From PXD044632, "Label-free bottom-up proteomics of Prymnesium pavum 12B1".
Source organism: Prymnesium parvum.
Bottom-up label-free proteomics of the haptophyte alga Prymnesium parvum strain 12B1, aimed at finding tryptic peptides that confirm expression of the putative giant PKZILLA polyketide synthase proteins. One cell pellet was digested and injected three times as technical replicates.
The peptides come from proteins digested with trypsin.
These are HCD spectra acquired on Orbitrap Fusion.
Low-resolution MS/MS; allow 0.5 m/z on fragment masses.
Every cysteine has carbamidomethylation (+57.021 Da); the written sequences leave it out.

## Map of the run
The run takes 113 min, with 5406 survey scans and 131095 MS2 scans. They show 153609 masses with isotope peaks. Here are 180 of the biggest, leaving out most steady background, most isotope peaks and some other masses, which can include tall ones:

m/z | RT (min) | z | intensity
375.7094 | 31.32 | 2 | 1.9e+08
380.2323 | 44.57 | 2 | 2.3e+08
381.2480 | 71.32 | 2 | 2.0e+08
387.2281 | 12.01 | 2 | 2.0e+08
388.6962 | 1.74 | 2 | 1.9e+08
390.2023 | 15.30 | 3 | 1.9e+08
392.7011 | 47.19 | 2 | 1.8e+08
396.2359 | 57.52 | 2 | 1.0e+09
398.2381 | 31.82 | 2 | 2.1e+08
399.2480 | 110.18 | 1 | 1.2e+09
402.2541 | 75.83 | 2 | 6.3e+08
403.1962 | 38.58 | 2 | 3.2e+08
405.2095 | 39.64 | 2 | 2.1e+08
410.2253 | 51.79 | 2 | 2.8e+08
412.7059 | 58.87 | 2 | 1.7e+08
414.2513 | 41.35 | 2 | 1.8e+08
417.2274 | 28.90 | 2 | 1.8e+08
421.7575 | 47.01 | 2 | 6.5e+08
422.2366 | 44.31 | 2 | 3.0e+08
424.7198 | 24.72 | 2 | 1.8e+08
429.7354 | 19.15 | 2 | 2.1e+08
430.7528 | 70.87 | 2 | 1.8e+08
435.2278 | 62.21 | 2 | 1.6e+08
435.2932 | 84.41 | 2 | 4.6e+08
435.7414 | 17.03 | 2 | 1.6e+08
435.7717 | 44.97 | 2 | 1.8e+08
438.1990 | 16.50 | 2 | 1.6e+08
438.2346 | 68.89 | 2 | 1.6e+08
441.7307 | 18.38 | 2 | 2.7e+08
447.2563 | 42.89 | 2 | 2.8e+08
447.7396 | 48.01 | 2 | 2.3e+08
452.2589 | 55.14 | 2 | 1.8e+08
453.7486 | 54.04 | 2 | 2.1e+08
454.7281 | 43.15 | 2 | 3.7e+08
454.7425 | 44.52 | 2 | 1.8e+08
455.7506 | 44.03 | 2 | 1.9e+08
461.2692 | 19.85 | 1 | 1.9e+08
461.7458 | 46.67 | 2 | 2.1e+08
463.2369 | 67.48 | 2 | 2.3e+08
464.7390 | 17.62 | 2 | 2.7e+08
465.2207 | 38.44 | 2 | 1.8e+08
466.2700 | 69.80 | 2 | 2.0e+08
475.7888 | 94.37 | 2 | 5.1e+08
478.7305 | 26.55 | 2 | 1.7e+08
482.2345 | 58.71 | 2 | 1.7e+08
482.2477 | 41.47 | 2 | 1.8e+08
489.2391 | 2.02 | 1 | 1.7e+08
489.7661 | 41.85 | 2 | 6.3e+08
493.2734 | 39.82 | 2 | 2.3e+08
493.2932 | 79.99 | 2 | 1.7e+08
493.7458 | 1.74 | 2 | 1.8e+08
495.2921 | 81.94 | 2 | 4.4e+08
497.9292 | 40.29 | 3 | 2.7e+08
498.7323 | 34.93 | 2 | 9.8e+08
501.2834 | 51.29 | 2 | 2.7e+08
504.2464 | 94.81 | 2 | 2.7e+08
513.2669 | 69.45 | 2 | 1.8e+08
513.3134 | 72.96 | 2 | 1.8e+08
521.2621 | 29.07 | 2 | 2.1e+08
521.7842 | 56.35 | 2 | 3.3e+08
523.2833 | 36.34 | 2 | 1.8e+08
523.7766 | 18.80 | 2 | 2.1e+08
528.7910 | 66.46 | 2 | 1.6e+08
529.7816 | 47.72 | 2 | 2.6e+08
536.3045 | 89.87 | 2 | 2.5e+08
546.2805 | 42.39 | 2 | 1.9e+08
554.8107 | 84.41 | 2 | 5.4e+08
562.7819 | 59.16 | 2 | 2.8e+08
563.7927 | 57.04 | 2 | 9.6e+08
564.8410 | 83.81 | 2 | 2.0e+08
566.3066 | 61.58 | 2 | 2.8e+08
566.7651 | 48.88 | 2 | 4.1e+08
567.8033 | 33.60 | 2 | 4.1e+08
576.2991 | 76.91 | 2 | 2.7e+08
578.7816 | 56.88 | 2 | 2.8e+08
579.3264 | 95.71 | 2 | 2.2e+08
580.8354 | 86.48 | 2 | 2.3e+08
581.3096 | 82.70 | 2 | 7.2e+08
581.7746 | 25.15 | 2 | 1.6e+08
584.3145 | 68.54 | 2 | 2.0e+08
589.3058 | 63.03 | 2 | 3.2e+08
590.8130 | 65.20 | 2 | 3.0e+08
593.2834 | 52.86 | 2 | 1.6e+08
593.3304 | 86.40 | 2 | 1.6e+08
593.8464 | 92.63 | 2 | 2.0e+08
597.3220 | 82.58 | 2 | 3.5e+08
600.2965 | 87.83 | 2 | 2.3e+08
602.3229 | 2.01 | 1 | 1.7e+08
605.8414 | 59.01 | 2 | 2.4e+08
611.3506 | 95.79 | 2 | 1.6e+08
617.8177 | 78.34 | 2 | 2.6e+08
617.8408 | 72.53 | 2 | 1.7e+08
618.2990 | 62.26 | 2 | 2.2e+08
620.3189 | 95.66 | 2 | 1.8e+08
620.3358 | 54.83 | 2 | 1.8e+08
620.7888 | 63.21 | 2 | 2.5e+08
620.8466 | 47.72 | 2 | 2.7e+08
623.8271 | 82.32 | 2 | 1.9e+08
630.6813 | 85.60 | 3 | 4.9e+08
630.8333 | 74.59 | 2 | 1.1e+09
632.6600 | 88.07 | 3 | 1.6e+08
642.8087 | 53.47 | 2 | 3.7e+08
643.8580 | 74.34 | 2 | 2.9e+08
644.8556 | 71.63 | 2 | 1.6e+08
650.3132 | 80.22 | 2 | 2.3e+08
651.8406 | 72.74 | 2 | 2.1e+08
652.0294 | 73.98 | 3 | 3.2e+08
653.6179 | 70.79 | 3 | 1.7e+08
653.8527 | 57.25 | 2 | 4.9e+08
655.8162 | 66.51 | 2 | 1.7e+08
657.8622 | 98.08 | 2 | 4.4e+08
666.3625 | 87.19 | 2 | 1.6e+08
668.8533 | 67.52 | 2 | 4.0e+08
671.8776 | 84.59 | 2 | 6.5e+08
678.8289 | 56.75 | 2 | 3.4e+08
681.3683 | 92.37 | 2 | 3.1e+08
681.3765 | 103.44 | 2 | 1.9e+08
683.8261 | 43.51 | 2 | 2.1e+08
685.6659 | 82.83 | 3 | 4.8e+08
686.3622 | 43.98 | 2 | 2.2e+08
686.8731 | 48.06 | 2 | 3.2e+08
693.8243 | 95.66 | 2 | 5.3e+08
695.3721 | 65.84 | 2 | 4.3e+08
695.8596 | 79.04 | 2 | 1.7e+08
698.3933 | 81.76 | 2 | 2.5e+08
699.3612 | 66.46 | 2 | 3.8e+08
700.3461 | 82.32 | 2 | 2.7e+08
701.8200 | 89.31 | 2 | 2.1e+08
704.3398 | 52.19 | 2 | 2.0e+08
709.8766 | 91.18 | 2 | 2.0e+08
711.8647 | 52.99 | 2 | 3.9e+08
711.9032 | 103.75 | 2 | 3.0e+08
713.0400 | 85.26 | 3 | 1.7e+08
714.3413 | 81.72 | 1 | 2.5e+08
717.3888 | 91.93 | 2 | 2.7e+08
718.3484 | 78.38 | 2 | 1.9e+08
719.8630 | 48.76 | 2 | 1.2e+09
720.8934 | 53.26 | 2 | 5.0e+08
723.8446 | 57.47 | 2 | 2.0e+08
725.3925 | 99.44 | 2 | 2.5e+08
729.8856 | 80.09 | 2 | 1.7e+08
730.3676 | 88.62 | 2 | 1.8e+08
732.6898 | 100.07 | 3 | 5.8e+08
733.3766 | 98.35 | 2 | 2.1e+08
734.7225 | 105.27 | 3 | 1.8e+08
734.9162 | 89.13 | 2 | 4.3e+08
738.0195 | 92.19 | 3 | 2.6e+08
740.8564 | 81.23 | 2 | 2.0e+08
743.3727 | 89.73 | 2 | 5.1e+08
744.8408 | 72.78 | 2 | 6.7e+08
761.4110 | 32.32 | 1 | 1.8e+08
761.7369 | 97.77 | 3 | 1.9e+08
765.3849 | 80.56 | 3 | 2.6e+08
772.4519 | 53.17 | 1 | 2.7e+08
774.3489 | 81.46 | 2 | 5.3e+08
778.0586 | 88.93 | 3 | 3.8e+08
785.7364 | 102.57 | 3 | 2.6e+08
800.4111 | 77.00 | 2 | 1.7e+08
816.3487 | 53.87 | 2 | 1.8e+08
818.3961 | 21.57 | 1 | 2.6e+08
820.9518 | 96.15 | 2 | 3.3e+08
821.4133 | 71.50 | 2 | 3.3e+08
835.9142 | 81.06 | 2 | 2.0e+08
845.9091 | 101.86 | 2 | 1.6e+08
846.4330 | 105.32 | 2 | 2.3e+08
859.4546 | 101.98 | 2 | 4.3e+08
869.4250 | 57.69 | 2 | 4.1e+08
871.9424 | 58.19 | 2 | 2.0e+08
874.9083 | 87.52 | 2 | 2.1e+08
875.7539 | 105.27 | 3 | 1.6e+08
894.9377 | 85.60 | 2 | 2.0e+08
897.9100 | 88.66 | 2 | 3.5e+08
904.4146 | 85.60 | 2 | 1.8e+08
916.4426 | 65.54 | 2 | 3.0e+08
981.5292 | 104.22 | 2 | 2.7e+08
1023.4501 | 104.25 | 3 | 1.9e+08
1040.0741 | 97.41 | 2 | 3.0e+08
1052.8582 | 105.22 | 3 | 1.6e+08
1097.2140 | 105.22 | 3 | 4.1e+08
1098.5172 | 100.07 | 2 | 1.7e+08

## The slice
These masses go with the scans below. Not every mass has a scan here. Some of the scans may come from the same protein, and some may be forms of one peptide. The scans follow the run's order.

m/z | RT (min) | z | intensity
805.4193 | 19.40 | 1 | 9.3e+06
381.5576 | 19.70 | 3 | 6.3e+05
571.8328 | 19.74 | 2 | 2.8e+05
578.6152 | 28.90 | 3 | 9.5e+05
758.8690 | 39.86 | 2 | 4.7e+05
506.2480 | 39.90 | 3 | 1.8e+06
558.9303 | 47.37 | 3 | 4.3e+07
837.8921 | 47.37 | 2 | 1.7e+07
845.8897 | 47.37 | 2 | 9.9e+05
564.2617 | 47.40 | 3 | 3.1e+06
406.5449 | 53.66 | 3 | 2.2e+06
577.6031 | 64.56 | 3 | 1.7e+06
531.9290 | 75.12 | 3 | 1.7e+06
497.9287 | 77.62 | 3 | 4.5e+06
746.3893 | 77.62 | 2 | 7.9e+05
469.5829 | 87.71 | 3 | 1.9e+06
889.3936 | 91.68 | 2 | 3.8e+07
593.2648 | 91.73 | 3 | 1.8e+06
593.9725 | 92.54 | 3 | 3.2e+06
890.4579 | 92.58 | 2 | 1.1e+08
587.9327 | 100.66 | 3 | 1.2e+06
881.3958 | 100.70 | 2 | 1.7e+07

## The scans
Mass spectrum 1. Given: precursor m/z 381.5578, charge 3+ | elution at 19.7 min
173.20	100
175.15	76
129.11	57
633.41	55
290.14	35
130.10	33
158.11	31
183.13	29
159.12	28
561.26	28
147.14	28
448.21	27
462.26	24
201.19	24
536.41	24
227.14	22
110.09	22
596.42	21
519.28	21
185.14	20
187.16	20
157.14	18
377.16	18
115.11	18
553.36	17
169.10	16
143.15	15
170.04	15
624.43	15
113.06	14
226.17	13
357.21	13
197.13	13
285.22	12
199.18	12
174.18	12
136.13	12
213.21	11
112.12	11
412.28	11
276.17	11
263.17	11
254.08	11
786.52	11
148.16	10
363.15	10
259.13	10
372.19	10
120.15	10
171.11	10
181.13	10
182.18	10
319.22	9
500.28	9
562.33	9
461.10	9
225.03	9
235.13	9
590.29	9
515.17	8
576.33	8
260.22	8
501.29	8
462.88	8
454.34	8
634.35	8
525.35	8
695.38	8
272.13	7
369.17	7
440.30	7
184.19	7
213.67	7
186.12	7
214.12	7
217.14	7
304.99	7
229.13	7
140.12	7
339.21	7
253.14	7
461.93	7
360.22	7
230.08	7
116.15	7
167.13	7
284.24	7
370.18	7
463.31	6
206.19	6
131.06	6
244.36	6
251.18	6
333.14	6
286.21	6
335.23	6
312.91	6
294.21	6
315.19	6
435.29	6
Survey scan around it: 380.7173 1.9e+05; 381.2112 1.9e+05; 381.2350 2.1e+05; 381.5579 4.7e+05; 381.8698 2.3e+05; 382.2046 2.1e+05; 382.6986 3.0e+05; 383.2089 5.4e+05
Peak labels:
* 173.20 = a2
* 175.15 = y1
* 158.11 = y1-17
* 183.13 = b2-18
* 448.21 = y4
* 201.19 = b2
* 519.28 = y5
* 157.14 = y1-18
* 377.16 = y3
* 553.36 = b5
* 624.43 = b6
* 357.21 = b3
* 276.17 = y2
* 786.52 = y8
* 259.13 = y2-17
* 590.29 = y6
* 454.34 = b4
* 695.38 = b7
* 360.22 = y3-17
Sequence: LSRPVAAATTR
Confidence: 99%
Protein: glutathione synthase (AB1Y20_020911, A0AB34JI61)

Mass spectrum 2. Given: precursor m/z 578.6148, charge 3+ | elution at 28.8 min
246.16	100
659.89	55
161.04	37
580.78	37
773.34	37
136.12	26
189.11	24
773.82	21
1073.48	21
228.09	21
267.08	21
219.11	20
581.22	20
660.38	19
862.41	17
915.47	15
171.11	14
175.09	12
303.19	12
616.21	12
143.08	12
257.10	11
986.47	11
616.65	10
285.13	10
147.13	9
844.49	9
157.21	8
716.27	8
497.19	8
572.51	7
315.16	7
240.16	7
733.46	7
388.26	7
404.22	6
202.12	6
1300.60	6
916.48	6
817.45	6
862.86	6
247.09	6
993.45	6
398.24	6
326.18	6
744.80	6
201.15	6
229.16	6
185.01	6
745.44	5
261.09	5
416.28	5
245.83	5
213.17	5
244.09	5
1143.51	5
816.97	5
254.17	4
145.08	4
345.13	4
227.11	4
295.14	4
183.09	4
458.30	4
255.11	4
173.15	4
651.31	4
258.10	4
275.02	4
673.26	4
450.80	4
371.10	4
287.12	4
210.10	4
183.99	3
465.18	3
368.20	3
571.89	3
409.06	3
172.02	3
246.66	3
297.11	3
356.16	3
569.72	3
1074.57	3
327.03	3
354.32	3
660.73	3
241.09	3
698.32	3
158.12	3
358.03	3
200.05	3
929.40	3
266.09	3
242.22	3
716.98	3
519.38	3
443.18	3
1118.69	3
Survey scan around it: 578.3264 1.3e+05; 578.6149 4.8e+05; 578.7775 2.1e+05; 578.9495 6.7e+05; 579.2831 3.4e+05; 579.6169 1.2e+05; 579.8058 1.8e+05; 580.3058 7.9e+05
Peak labels:
* 246.16 = y2 or b3
* 659.89 = y13^2
* 161.04 = a2
* 580.78 = y11^2
* 773.34 = y16^2
* 189.11 = b2
* 228.09 = b3-18 or y2-18
* 171.11 = b2-18
* 175.09 = y1
* 303.19 = b4
* 616.21 = y12^2
* 285.13 = b4-18
* 157.21 = y1-18
* 716.27 = y14^2
* 497.19 = y15^3
* 398.24 = b5-18
* 416.28 = b5
* 816.97 = y17^2
* 458.30 = y4
Sequence: TSGGLSAPSSSSTRPDAR
Confidence: 99%
Protein: PDZ domain-containing protein (AB1Y20_015345, A0AB34JXF9)

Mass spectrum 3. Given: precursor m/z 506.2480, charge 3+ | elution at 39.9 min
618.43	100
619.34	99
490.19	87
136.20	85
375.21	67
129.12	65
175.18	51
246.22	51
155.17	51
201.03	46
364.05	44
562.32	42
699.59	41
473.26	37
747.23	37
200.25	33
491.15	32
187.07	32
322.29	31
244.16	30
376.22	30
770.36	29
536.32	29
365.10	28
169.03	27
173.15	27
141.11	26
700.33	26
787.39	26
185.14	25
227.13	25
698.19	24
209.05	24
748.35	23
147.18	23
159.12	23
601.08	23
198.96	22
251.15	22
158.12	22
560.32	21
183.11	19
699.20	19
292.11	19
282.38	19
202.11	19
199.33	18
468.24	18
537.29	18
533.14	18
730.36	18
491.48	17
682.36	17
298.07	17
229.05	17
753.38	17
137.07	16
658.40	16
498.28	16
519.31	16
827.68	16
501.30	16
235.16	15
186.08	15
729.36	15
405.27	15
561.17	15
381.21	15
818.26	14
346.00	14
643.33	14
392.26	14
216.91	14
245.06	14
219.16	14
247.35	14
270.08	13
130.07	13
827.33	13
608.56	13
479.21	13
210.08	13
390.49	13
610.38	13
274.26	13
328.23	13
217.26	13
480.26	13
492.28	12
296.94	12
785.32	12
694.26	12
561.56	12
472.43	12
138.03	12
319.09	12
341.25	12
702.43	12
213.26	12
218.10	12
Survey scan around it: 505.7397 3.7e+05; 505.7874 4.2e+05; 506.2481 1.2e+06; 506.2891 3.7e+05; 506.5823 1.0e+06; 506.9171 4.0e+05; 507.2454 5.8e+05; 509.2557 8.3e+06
Peak labels:
* 618.43 = y6
* 490.19 = y4
* 136.20 = imm(Y)
* 375.21 = y3
* 175.18 = y1
* 246.22 = y2
* 364.05 = b3
* 747.23 = y7
* 491.15 = y4 M+1
* 770.36 = b7
* 536.32 = b5
* 227.13 = b2
* 491.48 = y9^2
* 818.26 = y8
* 702.43 = y13^2
Sequence: LLHATYAEGADEAR
Confidence: 99%
Protein: 3-hydroxyisobutyryl-coenzyme A hydrolase (AB1Y20_009378, A0AB34K3N7)

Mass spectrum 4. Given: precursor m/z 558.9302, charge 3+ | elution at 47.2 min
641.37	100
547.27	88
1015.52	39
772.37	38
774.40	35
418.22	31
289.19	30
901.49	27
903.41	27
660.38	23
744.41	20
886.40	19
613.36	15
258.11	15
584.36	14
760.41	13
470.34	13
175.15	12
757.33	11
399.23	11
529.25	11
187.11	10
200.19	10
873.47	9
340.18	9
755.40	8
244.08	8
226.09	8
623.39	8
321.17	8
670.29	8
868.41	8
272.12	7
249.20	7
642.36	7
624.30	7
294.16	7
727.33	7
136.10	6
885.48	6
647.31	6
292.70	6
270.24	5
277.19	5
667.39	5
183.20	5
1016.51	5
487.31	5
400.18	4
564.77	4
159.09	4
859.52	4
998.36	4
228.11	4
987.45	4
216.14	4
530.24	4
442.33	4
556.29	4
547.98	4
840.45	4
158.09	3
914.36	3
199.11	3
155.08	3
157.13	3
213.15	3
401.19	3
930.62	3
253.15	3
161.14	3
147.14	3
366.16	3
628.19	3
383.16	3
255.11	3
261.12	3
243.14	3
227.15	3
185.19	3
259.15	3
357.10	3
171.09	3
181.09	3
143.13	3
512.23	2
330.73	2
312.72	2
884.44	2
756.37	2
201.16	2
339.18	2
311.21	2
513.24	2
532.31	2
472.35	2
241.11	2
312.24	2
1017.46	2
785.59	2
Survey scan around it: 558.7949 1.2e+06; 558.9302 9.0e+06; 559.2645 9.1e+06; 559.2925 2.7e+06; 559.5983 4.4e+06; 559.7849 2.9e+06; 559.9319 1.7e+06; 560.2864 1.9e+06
Peak labels:
* 641.37 = b6
* 547.27 = y4
* 1015.52 = b9
* 772.37 = b7
* 774.40 = y6
* 418.22 = y3
* 289.19 = y2
* 901.49 = b8
* 903.41 = y7
* 660.38 = y5
* 886.40 = y7-17
* 613.36 = a6
* 584.36 = b5
* 470.34 = b4
* 175.15 = y1
* 757.33 = y6-17
* 399.23 = b3
* 529.25 = y4-18
* 200.19 = b3^2
* 755.40 = b7-17
* 623.39 = b6-18
* 270.24 = b2
* 564.77 = b10^2
* 157.13 = y1-18
* 253.15 = b2-17
Sequence: RLEANGMENIEENR
Confidence: 99%
Protein: Fructose-bisphosphate aldolase (AB1Y20_009812, A0AB34K5M0)

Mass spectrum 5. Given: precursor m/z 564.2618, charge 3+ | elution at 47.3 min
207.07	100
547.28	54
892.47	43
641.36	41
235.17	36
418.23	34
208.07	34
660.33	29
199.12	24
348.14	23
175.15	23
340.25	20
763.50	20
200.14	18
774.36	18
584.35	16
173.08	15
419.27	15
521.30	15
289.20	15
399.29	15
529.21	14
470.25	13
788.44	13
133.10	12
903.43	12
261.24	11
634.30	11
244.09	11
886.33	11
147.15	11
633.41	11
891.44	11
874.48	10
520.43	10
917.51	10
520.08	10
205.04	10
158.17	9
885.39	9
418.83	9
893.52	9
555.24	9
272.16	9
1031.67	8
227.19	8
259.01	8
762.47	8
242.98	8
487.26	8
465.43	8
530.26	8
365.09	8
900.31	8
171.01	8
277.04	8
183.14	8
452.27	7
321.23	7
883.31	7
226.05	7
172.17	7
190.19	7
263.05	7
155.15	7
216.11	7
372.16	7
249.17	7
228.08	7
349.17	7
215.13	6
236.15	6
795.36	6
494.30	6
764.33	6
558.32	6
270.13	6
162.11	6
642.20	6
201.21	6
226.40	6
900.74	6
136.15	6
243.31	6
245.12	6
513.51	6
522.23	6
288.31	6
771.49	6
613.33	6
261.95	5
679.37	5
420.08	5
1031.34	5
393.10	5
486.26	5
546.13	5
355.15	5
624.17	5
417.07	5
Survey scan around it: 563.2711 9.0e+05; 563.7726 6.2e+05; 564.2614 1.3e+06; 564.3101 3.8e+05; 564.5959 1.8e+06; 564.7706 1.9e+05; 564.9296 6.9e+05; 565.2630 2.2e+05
Compared with scan 4, this peptide measures about 15.99 Da heavier. Recurring here: scan 4's b6, y1, y2, y3, y4, y5, y6 and y7. Shifted by that mass: that scan's b7 to 788.44, b8 to 917.51.
Peak labels:
* 547.28 = y4
* 641.36 = b6
* 418.23 = y3
* 660.33 = y5
* 175.15 = y1
* 774.36 = y6
* 584.35 = b5
* 289.20 = y2
* 399.29 = b3
* 470.25 = b4
* 788.44 = b7
* 903.43 = y7
* 917.51 = b8
* 158.17 = y1-17
* 885.39 = y7-18
* 272.16 = y2-17
* 321.23 = b6^2
* 270.13 = b2
* 642.20 = b6 M+1
Sequence: RLEANGM[Oxidation]ENIEENR
Confidence: 99%
Protein: Fructose-bisphosphate aldolase (AB1Y20_009812, A0AB34K5M0)

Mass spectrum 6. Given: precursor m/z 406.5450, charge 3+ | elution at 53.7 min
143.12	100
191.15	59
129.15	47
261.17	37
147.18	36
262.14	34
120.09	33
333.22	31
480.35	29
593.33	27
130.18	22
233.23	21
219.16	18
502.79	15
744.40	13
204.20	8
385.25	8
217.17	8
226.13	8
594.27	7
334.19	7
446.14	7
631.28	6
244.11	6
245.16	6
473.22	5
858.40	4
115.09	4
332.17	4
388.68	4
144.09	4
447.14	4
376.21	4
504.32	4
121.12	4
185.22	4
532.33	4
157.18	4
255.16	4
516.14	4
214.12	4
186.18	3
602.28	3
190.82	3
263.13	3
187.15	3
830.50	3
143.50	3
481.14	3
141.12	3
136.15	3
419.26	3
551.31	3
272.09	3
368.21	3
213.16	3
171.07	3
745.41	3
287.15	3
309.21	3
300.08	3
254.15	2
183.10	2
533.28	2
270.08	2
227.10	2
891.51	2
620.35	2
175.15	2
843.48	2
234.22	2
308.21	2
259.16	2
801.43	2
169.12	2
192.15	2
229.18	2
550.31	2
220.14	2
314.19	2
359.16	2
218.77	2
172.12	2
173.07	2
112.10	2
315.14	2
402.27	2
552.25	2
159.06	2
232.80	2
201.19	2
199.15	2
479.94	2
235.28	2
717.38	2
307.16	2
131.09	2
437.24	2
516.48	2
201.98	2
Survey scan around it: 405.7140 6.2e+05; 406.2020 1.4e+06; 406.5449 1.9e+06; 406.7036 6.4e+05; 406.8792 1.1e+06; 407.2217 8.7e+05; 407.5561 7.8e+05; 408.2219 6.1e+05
Peak labels:
* 129.15 = y1-18
* 261.17 = y3
* 147.18 = y1
* 120.09 = imm(F)
* 502.79 = y9^2
* 204.20 = y2
* 473.22 = y5
* 115.09 = b2
* 376.21 = y4
* 214.12 = b3
* 891.51 = y8
* 620.35 = y6
Sequence: GGVLDRFPDGGK
Confidence: 99%
Protein: NADH-cytochrome b5 reductase (AB1Y20_023519, A0AB34JGY7)

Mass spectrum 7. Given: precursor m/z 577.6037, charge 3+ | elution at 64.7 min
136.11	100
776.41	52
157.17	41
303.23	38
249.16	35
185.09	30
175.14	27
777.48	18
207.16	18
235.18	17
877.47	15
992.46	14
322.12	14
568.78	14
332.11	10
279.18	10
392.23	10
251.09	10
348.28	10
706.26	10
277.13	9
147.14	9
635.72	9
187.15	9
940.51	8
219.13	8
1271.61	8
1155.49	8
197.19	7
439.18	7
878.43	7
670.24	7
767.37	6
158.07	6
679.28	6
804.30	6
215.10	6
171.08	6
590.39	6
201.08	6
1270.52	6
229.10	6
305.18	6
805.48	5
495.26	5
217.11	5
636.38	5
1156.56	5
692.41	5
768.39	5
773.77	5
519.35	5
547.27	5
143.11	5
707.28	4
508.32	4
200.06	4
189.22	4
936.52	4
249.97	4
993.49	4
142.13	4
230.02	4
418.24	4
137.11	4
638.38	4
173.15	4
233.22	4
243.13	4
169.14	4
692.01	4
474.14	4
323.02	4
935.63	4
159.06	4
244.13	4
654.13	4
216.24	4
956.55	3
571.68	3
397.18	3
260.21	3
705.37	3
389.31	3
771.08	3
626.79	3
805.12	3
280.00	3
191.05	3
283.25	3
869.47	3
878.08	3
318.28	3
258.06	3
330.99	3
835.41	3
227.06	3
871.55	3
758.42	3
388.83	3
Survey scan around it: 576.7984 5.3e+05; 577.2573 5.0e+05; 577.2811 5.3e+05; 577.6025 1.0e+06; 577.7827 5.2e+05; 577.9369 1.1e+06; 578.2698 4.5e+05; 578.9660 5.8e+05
Peak labels:
* 136.11 = imm(Y)
* 776.41 = y6
* 157.17 = a2 or y1-18
* 303.23 = y2
* 185.09 = b2
* 175.14 = y1
* 777.48 = y6 M+1
* 877.47 = y7
* 992.46 = y8
* 348.28 = b3
* 706.26 = b12-18^2 or b12-17^2
* 635.72 = y10^2
* 1155.49 = y9
* 679.28 = y5
* 1270.52 = y10
* 1156.56 = y9 M+1
* 692.41 = y11^2
* 519.35 = y4
* 993.49 = y8 M+1
* 418.24 = y3
* 758.42 = y6-18
Sequence: LAYLDYDTPCTDKR
Confidence: 99%
Protein: Uncharacterized protein (AB1Y20_014540, A0AB34IB38)

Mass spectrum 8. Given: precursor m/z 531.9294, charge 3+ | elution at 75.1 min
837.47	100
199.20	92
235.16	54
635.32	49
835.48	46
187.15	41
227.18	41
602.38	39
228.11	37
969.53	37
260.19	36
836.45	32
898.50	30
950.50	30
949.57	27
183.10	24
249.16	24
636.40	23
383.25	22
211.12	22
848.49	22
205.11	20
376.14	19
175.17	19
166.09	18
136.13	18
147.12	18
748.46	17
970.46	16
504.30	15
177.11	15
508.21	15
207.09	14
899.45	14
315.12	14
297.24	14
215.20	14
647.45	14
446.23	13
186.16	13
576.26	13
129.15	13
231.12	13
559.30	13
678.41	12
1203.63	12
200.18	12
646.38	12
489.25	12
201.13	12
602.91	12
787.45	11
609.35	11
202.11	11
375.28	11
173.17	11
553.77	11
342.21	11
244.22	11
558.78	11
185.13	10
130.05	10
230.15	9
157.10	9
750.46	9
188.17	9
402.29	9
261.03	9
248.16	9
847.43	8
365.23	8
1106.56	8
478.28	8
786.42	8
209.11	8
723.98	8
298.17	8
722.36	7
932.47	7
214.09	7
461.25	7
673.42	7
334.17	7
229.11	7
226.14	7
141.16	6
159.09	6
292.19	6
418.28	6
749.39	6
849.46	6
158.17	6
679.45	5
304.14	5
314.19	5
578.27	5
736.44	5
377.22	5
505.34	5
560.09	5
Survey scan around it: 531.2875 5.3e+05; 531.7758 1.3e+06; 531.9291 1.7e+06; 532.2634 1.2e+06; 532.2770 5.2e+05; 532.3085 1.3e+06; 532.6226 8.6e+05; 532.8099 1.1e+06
Peak labels:
* 187.15 = b2-18
* 602.38 = y11^2
* 969.53 = y9
* 898.50 = y8
* 205.11 = b2
* 175.17 = y1
* 136.13 = imm(Y)
* 970.46 = y9 M+1
* 177.11 = a2
* 508.21 = y4
* 899.45 = y8 M+1
* 678.41 = y6
* 1203.63 = y11
* 553.77 = y10^2
* 157.10 = y1-18
* 1106.56 = y10
* 478.28 = b10-18^2
* 723.98 = y14^2
* 226.14 = y3^2
* 292.19 = b3
* 679.45 = y6 M+1
* 304.14 = y2
Sequence: FGSVPHAGYGLGFER
Confidence: 99%
Protein: asparagine--tRNA ligase (AB1Y20_013079, A0AB34IL48)

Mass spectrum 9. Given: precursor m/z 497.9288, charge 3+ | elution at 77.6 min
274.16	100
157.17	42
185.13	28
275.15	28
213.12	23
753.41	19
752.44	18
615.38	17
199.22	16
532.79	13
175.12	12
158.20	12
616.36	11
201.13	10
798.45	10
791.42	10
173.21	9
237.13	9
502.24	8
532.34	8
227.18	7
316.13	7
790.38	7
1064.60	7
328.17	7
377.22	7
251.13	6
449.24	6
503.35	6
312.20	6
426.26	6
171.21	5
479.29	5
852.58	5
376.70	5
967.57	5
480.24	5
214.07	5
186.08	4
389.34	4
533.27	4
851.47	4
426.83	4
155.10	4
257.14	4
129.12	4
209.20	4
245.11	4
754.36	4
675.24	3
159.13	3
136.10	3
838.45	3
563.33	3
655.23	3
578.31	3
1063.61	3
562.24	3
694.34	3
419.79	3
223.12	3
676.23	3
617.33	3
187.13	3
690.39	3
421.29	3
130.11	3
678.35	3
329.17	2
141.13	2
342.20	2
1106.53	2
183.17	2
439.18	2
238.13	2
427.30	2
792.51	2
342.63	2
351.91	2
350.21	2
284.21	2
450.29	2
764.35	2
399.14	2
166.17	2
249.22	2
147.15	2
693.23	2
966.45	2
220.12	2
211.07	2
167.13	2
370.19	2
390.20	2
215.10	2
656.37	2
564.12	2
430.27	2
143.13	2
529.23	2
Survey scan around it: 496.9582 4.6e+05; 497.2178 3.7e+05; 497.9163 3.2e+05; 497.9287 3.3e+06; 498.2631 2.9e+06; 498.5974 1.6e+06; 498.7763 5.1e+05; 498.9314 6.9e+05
Peak labels:
* 274.16 = y2
* 157.17 = a2
* 185.13 = b2
* 752.44 = y6
* 615.38 = y5
* 532.79 = y9^2
* 175.12 = y1
* 502.24 = y4
* 426.26 = y7^2
* 376.70 = y6^2
* 389.34 = y3
* 851.47 = y7
* 257.14 = y2-17
* 1063.61 = y9
* 439.18 = b8^2
Sequence: LAEDPDVHLLDVR
Confidence: 99%
Protein: Rhodanese domain-containing protein (AB1Y20_014924, A0AB34JYW7)

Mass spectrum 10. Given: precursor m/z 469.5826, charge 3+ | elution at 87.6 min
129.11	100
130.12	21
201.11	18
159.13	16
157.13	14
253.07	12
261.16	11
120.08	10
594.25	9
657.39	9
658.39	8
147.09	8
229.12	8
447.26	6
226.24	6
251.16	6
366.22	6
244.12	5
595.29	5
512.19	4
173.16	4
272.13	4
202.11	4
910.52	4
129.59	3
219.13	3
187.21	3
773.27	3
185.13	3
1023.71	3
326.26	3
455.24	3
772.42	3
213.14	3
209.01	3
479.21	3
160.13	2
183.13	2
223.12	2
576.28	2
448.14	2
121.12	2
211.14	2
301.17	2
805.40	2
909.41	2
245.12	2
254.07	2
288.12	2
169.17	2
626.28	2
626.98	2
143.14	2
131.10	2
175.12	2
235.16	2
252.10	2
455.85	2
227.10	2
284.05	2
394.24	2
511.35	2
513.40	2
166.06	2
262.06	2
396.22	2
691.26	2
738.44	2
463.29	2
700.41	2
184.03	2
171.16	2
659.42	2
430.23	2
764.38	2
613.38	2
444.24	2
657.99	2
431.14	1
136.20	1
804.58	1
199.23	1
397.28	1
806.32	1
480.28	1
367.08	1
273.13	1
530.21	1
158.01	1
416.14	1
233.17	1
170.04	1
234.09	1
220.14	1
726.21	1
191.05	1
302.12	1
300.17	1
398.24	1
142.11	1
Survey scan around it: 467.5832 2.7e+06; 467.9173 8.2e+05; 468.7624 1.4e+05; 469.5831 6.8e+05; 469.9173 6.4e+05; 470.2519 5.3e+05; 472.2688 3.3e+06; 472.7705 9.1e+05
Peak labels:
* 129.11 = a2 or y1-18
* 159.13 = imm(W)
* 157.13 = b2
* 261.16 = y2
* 657.39 = y5
* 147.09 = y1
* 447.26 = y3
* 272.13 = b3
* 455.24 = y7^2
* 772.42 = y6
* 448.14 = y3 M+1
* 909.41 = y7
Sequence: GVDILHDPLWNK
Confidence: 99%
Protein: Malic enzyme (AB1Y20_021326, A0AB34JLQ1)

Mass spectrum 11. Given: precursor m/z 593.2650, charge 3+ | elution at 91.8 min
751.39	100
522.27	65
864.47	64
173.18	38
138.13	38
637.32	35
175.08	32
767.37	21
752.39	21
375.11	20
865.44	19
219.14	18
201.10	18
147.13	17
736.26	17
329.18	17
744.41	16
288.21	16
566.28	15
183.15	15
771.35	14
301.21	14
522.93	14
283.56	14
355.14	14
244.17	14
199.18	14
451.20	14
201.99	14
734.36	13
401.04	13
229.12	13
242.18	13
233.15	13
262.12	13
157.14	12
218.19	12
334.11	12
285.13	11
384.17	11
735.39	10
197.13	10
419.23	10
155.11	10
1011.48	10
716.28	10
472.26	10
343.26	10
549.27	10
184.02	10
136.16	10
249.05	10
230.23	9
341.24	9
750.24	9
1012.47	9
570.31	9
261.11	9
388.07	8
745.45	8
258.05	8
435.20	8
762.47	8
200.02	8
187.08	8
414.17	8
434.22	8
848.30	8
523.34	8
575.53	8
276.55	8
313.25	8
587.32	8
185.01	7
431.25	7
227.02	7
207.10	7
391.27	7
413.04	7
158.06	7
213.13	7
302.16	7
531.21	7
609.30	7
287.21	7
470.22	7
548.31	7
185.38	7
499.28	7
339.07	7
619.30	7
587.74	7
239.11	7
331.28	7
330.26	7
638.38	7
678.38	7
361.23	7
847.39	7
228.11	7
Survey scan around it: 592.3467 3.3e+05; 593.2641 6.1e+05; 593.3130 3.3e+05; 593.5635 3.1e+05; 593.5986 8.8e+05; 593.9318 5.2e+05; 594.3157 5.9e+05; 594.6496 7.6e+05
Peak labels:
* 751.39 = y6
* 522.27 = y4
* 864.47 = y7
* 637.32 = y5
* 175.08 = y1
* 767.37 = b7
* 752.39 = y6 M+1
* 865.44 = y7 M+1
* 219.14 = b2
* 201.10 = b2-18
* 566.28 = b5
* 451.20 = y3
* 734.36 = y6-17
* 157.14 = y1-18
* 384.17 = b7^2
* 419.23 = b4
* 1011.48 = y8
* 434.22 = y3-17
* 391.27 = a4
* 287.21 = y2-17
* 548.31 = b5-18
* 619.30 = y5-18
* 638.38 = y5 M+1
* 847.39 = y7-17
Sequence: AM[Oxidation]SIM[Oxidation]NSFINDAFER
Confidence: 99%
Protein: Histone H2B (AB1Y20_019097, A0AB34JQG1)

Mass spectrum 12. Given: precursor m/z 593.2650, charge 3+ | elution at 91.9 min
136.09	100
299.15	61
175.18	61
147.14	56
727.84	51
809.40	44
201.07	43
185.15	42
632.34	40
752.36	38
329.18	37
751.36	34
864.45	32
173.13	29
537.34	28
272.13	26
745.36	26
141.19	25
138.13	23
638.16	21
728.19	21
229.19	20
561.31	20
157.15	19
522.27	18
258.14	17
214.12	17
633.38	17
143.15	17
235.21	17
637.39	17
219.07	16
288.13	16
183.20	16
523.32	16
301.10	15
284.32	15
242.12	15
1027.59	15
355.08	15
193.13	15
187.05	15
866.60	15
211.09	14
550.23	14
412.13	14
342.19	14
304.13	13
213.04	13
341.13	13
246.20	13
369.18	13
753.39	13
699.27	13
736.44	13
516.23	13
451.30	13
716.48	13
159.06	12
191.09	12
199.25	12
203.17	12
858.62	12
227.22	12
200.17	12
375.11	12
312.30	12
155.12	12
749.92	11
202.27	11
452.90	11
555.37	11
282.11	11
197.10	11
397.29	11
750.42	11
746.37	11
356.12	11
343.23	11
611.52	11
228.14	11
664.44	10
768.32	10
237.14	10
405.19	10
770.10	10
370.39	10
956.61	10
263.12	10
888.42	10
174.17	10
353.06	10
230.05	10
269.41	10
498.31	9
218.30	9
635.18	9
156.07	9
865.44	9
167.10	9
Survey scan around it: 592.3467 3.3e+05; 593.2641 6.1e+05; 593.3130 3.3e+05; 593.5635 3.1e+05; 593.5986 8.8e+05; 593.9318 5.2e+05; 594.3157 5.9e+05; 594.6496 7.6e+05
The same precursor as scan 11 and at about the same time. Shared peaks include that scan's b2, y1, y3, y4, y5, y6 and y7.
Peak labels:
* 175.18 = y1
* 201.07 = b2-18
* 751.36 = y6
* 864.45 = y7
* 522.27 = y4
* 637.39 = y5
* 219.07 = b2
* 288.13 = b3-18
* 1027.59 = b9
* 304.13 = y2
* 451.30 = y3
* 191.09 = a2
* 664.44 = b12^2
* 865.44 = y7 M+1
Sequence: AM[Oxidation]SIM[Oxidation]NSFINDAFER
Confidence: 99%
Protein: Histone H2B (AB1Y20_019097, A0AB34JQG1)

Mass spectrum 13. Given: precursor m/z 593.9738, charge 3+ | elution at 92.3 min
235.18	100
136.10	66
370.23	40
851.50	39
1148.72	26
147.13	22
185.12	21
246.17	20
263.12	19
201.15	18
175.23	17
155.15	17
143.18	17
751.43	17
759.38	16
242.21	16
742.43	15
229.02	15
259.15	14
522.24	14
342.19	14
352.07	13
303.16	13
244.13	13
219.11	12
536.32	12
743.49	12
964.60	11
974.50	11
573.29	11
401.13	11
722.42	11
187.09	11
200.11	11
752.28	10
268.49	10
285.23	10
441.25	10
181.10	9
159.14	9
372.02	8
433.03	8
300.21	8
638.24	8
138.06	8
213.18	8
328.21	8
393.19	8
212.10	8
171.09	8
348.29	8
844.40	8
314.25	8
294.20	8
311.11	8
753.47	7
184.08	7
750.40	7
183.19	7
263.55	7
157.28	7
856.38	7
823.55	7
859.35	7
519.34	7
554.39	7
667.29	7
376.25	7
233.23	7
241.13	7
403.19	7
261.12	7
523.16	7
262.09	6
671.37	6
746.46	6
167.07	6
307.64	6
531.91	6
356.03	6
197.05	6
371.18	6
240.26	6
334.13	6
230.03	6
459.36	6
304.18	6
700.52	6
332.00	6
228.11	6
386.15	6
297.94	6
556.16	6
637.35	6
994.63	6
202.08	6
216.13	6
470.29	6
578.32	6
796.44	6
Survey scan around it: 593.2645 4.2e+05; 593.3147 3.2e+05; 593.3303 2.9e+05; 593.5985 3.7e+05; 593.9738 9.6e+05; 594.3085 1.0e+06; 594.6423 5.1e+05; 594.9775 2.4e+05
Peak labels:
* 235.18 = a2
* 136.10 = imm(Y)
* 851.50 = y7
* 1148.72 = y10
* 147.13 = y1
* 246.17 = y2
* 263.12 = b2
* 342.19 = b3-18
* 964.60 = y8
* 722.42 = y6
* 393.19 = y3
* 376.25 = y3-17
Sequence: YVPGSQPSIEESLFVK
Confidence: 99%
Protein: Fructose-bisphosphate aldolase (AB1Y20_009812, A0AB34K5M0)

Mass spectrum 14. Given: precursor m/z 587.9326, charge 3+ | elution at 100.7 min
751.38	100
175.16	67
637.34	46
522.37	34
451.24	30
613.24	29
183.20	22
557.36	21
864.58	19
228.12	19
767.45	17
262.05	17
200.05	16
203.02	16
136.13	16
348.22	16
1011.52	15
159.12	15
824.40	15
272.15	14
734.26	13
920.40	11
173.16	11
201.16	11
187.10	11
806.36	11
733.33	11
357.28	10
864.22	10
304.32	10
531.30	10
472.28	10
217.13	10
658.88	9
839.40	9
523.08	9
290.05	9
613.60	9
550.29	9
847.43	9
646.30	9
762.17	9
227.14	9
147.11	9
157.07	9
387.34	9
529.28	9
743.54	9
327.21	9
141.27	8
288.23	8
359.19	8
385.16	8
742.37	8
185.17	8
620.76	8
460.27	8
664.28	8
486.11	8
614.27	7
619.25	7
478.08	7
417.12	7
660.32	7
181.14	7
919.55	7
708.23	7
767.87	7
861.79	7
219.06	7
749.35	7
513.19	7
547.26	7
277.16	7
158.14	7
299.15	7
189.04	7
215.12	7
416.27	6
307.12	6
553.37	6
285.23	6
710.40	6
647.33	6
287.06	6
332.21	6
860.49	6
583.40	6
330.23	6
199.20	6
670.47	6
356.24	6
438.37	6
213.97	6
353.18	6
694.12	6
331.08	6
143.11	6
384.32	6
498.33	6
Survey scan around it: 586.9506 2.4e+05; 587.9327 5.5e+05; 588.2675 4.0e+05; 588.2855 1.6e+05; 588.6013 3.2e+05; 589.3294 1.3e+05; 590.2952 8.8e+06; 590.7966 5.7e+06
Against scan 11, the neutral mass is about 16.00 Da lighter. Shared peaks include scan 11's y1, y3, y4, y5 and y7. Shifted by that mass: that scan's b5 to 550.29.
Peak labels:
* 751.38 = y6 or b7
* 175.16 = y1
* 637.34 = y5
* 522.37 = y4
* 451.24 = y3
* 864.58 = y7
* 1011.52 = y8 or b9
* 272.15 = b3-18
* 733.33 = y6-18 or b7-18
* 304.32 = y2
* 550.29 = b5
* 847.43 = y7-17
* 646.30 = b6-18
* 664.28 = b6
Sequence: AMSIM[Oxidation]NSFINDAFER
Confidence: 98%
Protein: Histone H2B (AB1Y20_019097, A0AB34JQG1)

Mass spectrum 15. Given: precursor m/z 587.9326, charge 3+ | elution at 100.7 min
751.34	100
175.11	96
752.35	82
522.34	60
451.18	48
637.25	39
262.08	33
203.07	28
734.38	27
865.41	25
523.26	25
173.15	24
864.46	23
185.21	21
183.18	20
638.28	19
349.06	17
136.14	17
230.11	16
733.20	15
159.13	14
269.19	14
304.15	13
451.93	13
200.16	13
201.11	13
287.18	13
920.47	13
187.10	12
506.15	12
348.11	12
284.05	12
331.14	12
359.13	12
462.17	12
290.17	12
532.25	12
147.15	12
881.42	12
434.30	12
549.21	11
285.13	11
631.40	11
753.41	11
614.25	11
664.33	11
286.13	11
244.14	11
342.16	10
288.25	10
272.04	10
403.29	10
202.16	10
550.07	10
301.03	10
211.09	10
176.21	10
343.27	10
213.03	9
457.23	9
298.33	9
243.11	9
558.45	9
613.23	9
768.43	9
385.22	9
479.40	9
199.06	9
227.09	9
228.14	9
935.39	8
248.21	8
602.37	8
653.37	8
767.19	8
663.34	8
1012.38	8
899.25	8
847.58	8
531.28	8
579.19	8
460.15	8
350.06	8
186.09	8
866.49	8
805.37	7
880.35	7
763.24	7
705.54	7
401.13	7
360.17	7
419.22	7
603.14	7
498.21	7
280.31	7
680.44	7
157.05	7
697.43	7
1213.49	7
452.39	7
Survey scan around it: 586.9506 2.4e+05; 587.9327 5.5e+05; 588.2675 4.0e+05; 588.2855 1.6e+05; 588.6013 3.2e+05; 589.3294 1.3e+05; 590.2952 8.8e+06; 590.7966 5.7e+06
The same precursor as scan 14 and at about the same time. Shared peaks include scan 14's b6, y1, y2, y3, y4, y5 and y7.
Peak labels:
* 751.34 = y6 or b7
* 175.11 = y1
* 522.34 = y4
* 451.18 = y3
* 637.25 = y5
* 262.08 = a3
* 203.07 = b2
* 523.26 = y4 M+1
* 864.46 = y7
* 638.28 = y5 M+1
* 304.15 = y2
* 287.18 = y2-17
* 506.15 = y8^2 or b9^2
* 290.17 = b3
* 532.25 = b5-18
* 664.33 = b6
* 403.29 = b4
* 385.22 = b4-18
* 880.35 = b8-18
* 680.44 = y11^2
* 157.05 = y1-18
Sequence: AMSIM[Oxidation]NSFINDAFER
Confidence: 99%
Protein: Histone H2B (AB1Y20_019097, A0AB34JQG1)

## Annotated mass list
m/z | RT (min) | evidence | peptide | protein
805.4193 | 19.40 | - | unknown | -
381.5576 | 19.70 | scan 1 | LSRPVAAATTR | glutathione synthase (A0AB34JI61)
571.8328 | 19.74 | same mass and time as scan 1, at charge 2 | LSRPVAAATTR | glutathione synthase (A0AB34JI61)
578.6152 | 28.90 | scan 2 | TSGGLSAPSSSSTRPDAR | PDZ domain-containing protein (A0AB34JXF9)
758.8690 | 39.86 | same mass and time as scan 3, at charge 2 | LLHATYAEGADEAR | 3-hydroxyisobutyryl-coenzyme A hydrolase (A0AB34K3N7)
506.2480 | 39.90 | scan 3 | LLHATYAEGADEAR | 3-hydroxyisobutyryl-coenzyme A hydrolase (A0AB34K3N7)
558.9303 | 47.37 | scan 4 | RLEANGMENIEENR | Fructose-bisphosphate aldolase (A0AB34K5M0)
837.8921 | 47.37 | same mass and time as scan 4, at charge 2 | RLEANGMENIEENR | Fructose-bisphosphate aldolase (A0AB34K5M0)
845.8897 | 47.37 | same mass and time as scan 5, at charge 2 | RLEANGM[Oxidation]ENIEENR | Fructose-bisphosphate aldolase (A0AB34K5M0)
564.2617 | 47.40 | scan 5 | RLEANGM[Oxidation]ENIEENR | Fructose-bisphosphate aldolase (A0AB34K5M0)
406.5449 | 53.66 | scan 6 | GGVLDRFPDGGK | NADH-cytochrome b5 reductase (A0AB34JGY7)
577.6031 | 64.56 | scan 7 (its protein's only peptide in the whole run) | LAYLDYDTPCTDKR | Uncharacterized protein (A0AB34IB38) (rests on one peptide)
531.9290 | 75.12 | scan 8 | FGSVPHAGYGLGFER | asparagine--tRNA ligase (A0AB34IL48)
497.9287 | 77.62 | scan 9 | LAEDPDVHLLDVR | Rhodanese domain-containing protein (A0AB34JYW7)
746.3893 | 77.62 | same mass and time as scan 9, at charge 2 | LAEDPDVHLLDVR | Rhodanese domain-containing protein (A0AB34JYW7)
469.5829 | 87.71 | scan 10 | GVDILHDPLWNK | Malic enzyme (A0AB34JLQ1)
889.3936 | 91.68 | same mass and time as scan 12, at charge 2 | AM[Oxidation]SIM[Oxidation]NSFINDAFER | Histone H2B (A0AB34JQG1)
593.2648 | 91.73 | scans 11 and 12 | AM[Oxidation]SIM[Oxidation]NSFINDAFER | Histone H2B (A0AB34JQG1)
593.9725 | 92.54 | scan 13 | YVPGSQPSIEESLFVK | Fructose-bisphosphate aldolase (A0AB34K5M0)
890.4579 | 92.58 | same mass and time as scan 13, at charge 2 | YVPGSQPSIEESLFVK | Fructose-bisphosphate aldolase (A0AB34K5M0)
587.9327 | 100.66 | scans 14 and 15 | AMSIM[Oxidation]NSFINDAFER | Histone H2B (A0AB34JQG1)
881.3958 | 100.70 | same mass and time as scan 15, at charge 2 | AMSIM[Oxidation]NSFINDAFER | Histone H2B (A0AB34JQG1)

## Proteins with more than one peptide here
- Scans 4, 5 and 13: 2 peptides of Fructose-bisphosphate aldolase (AB1Y20_009812, A0AB34K5M0). These scans cover residues 74-87 and 376-391 of its 395 residues.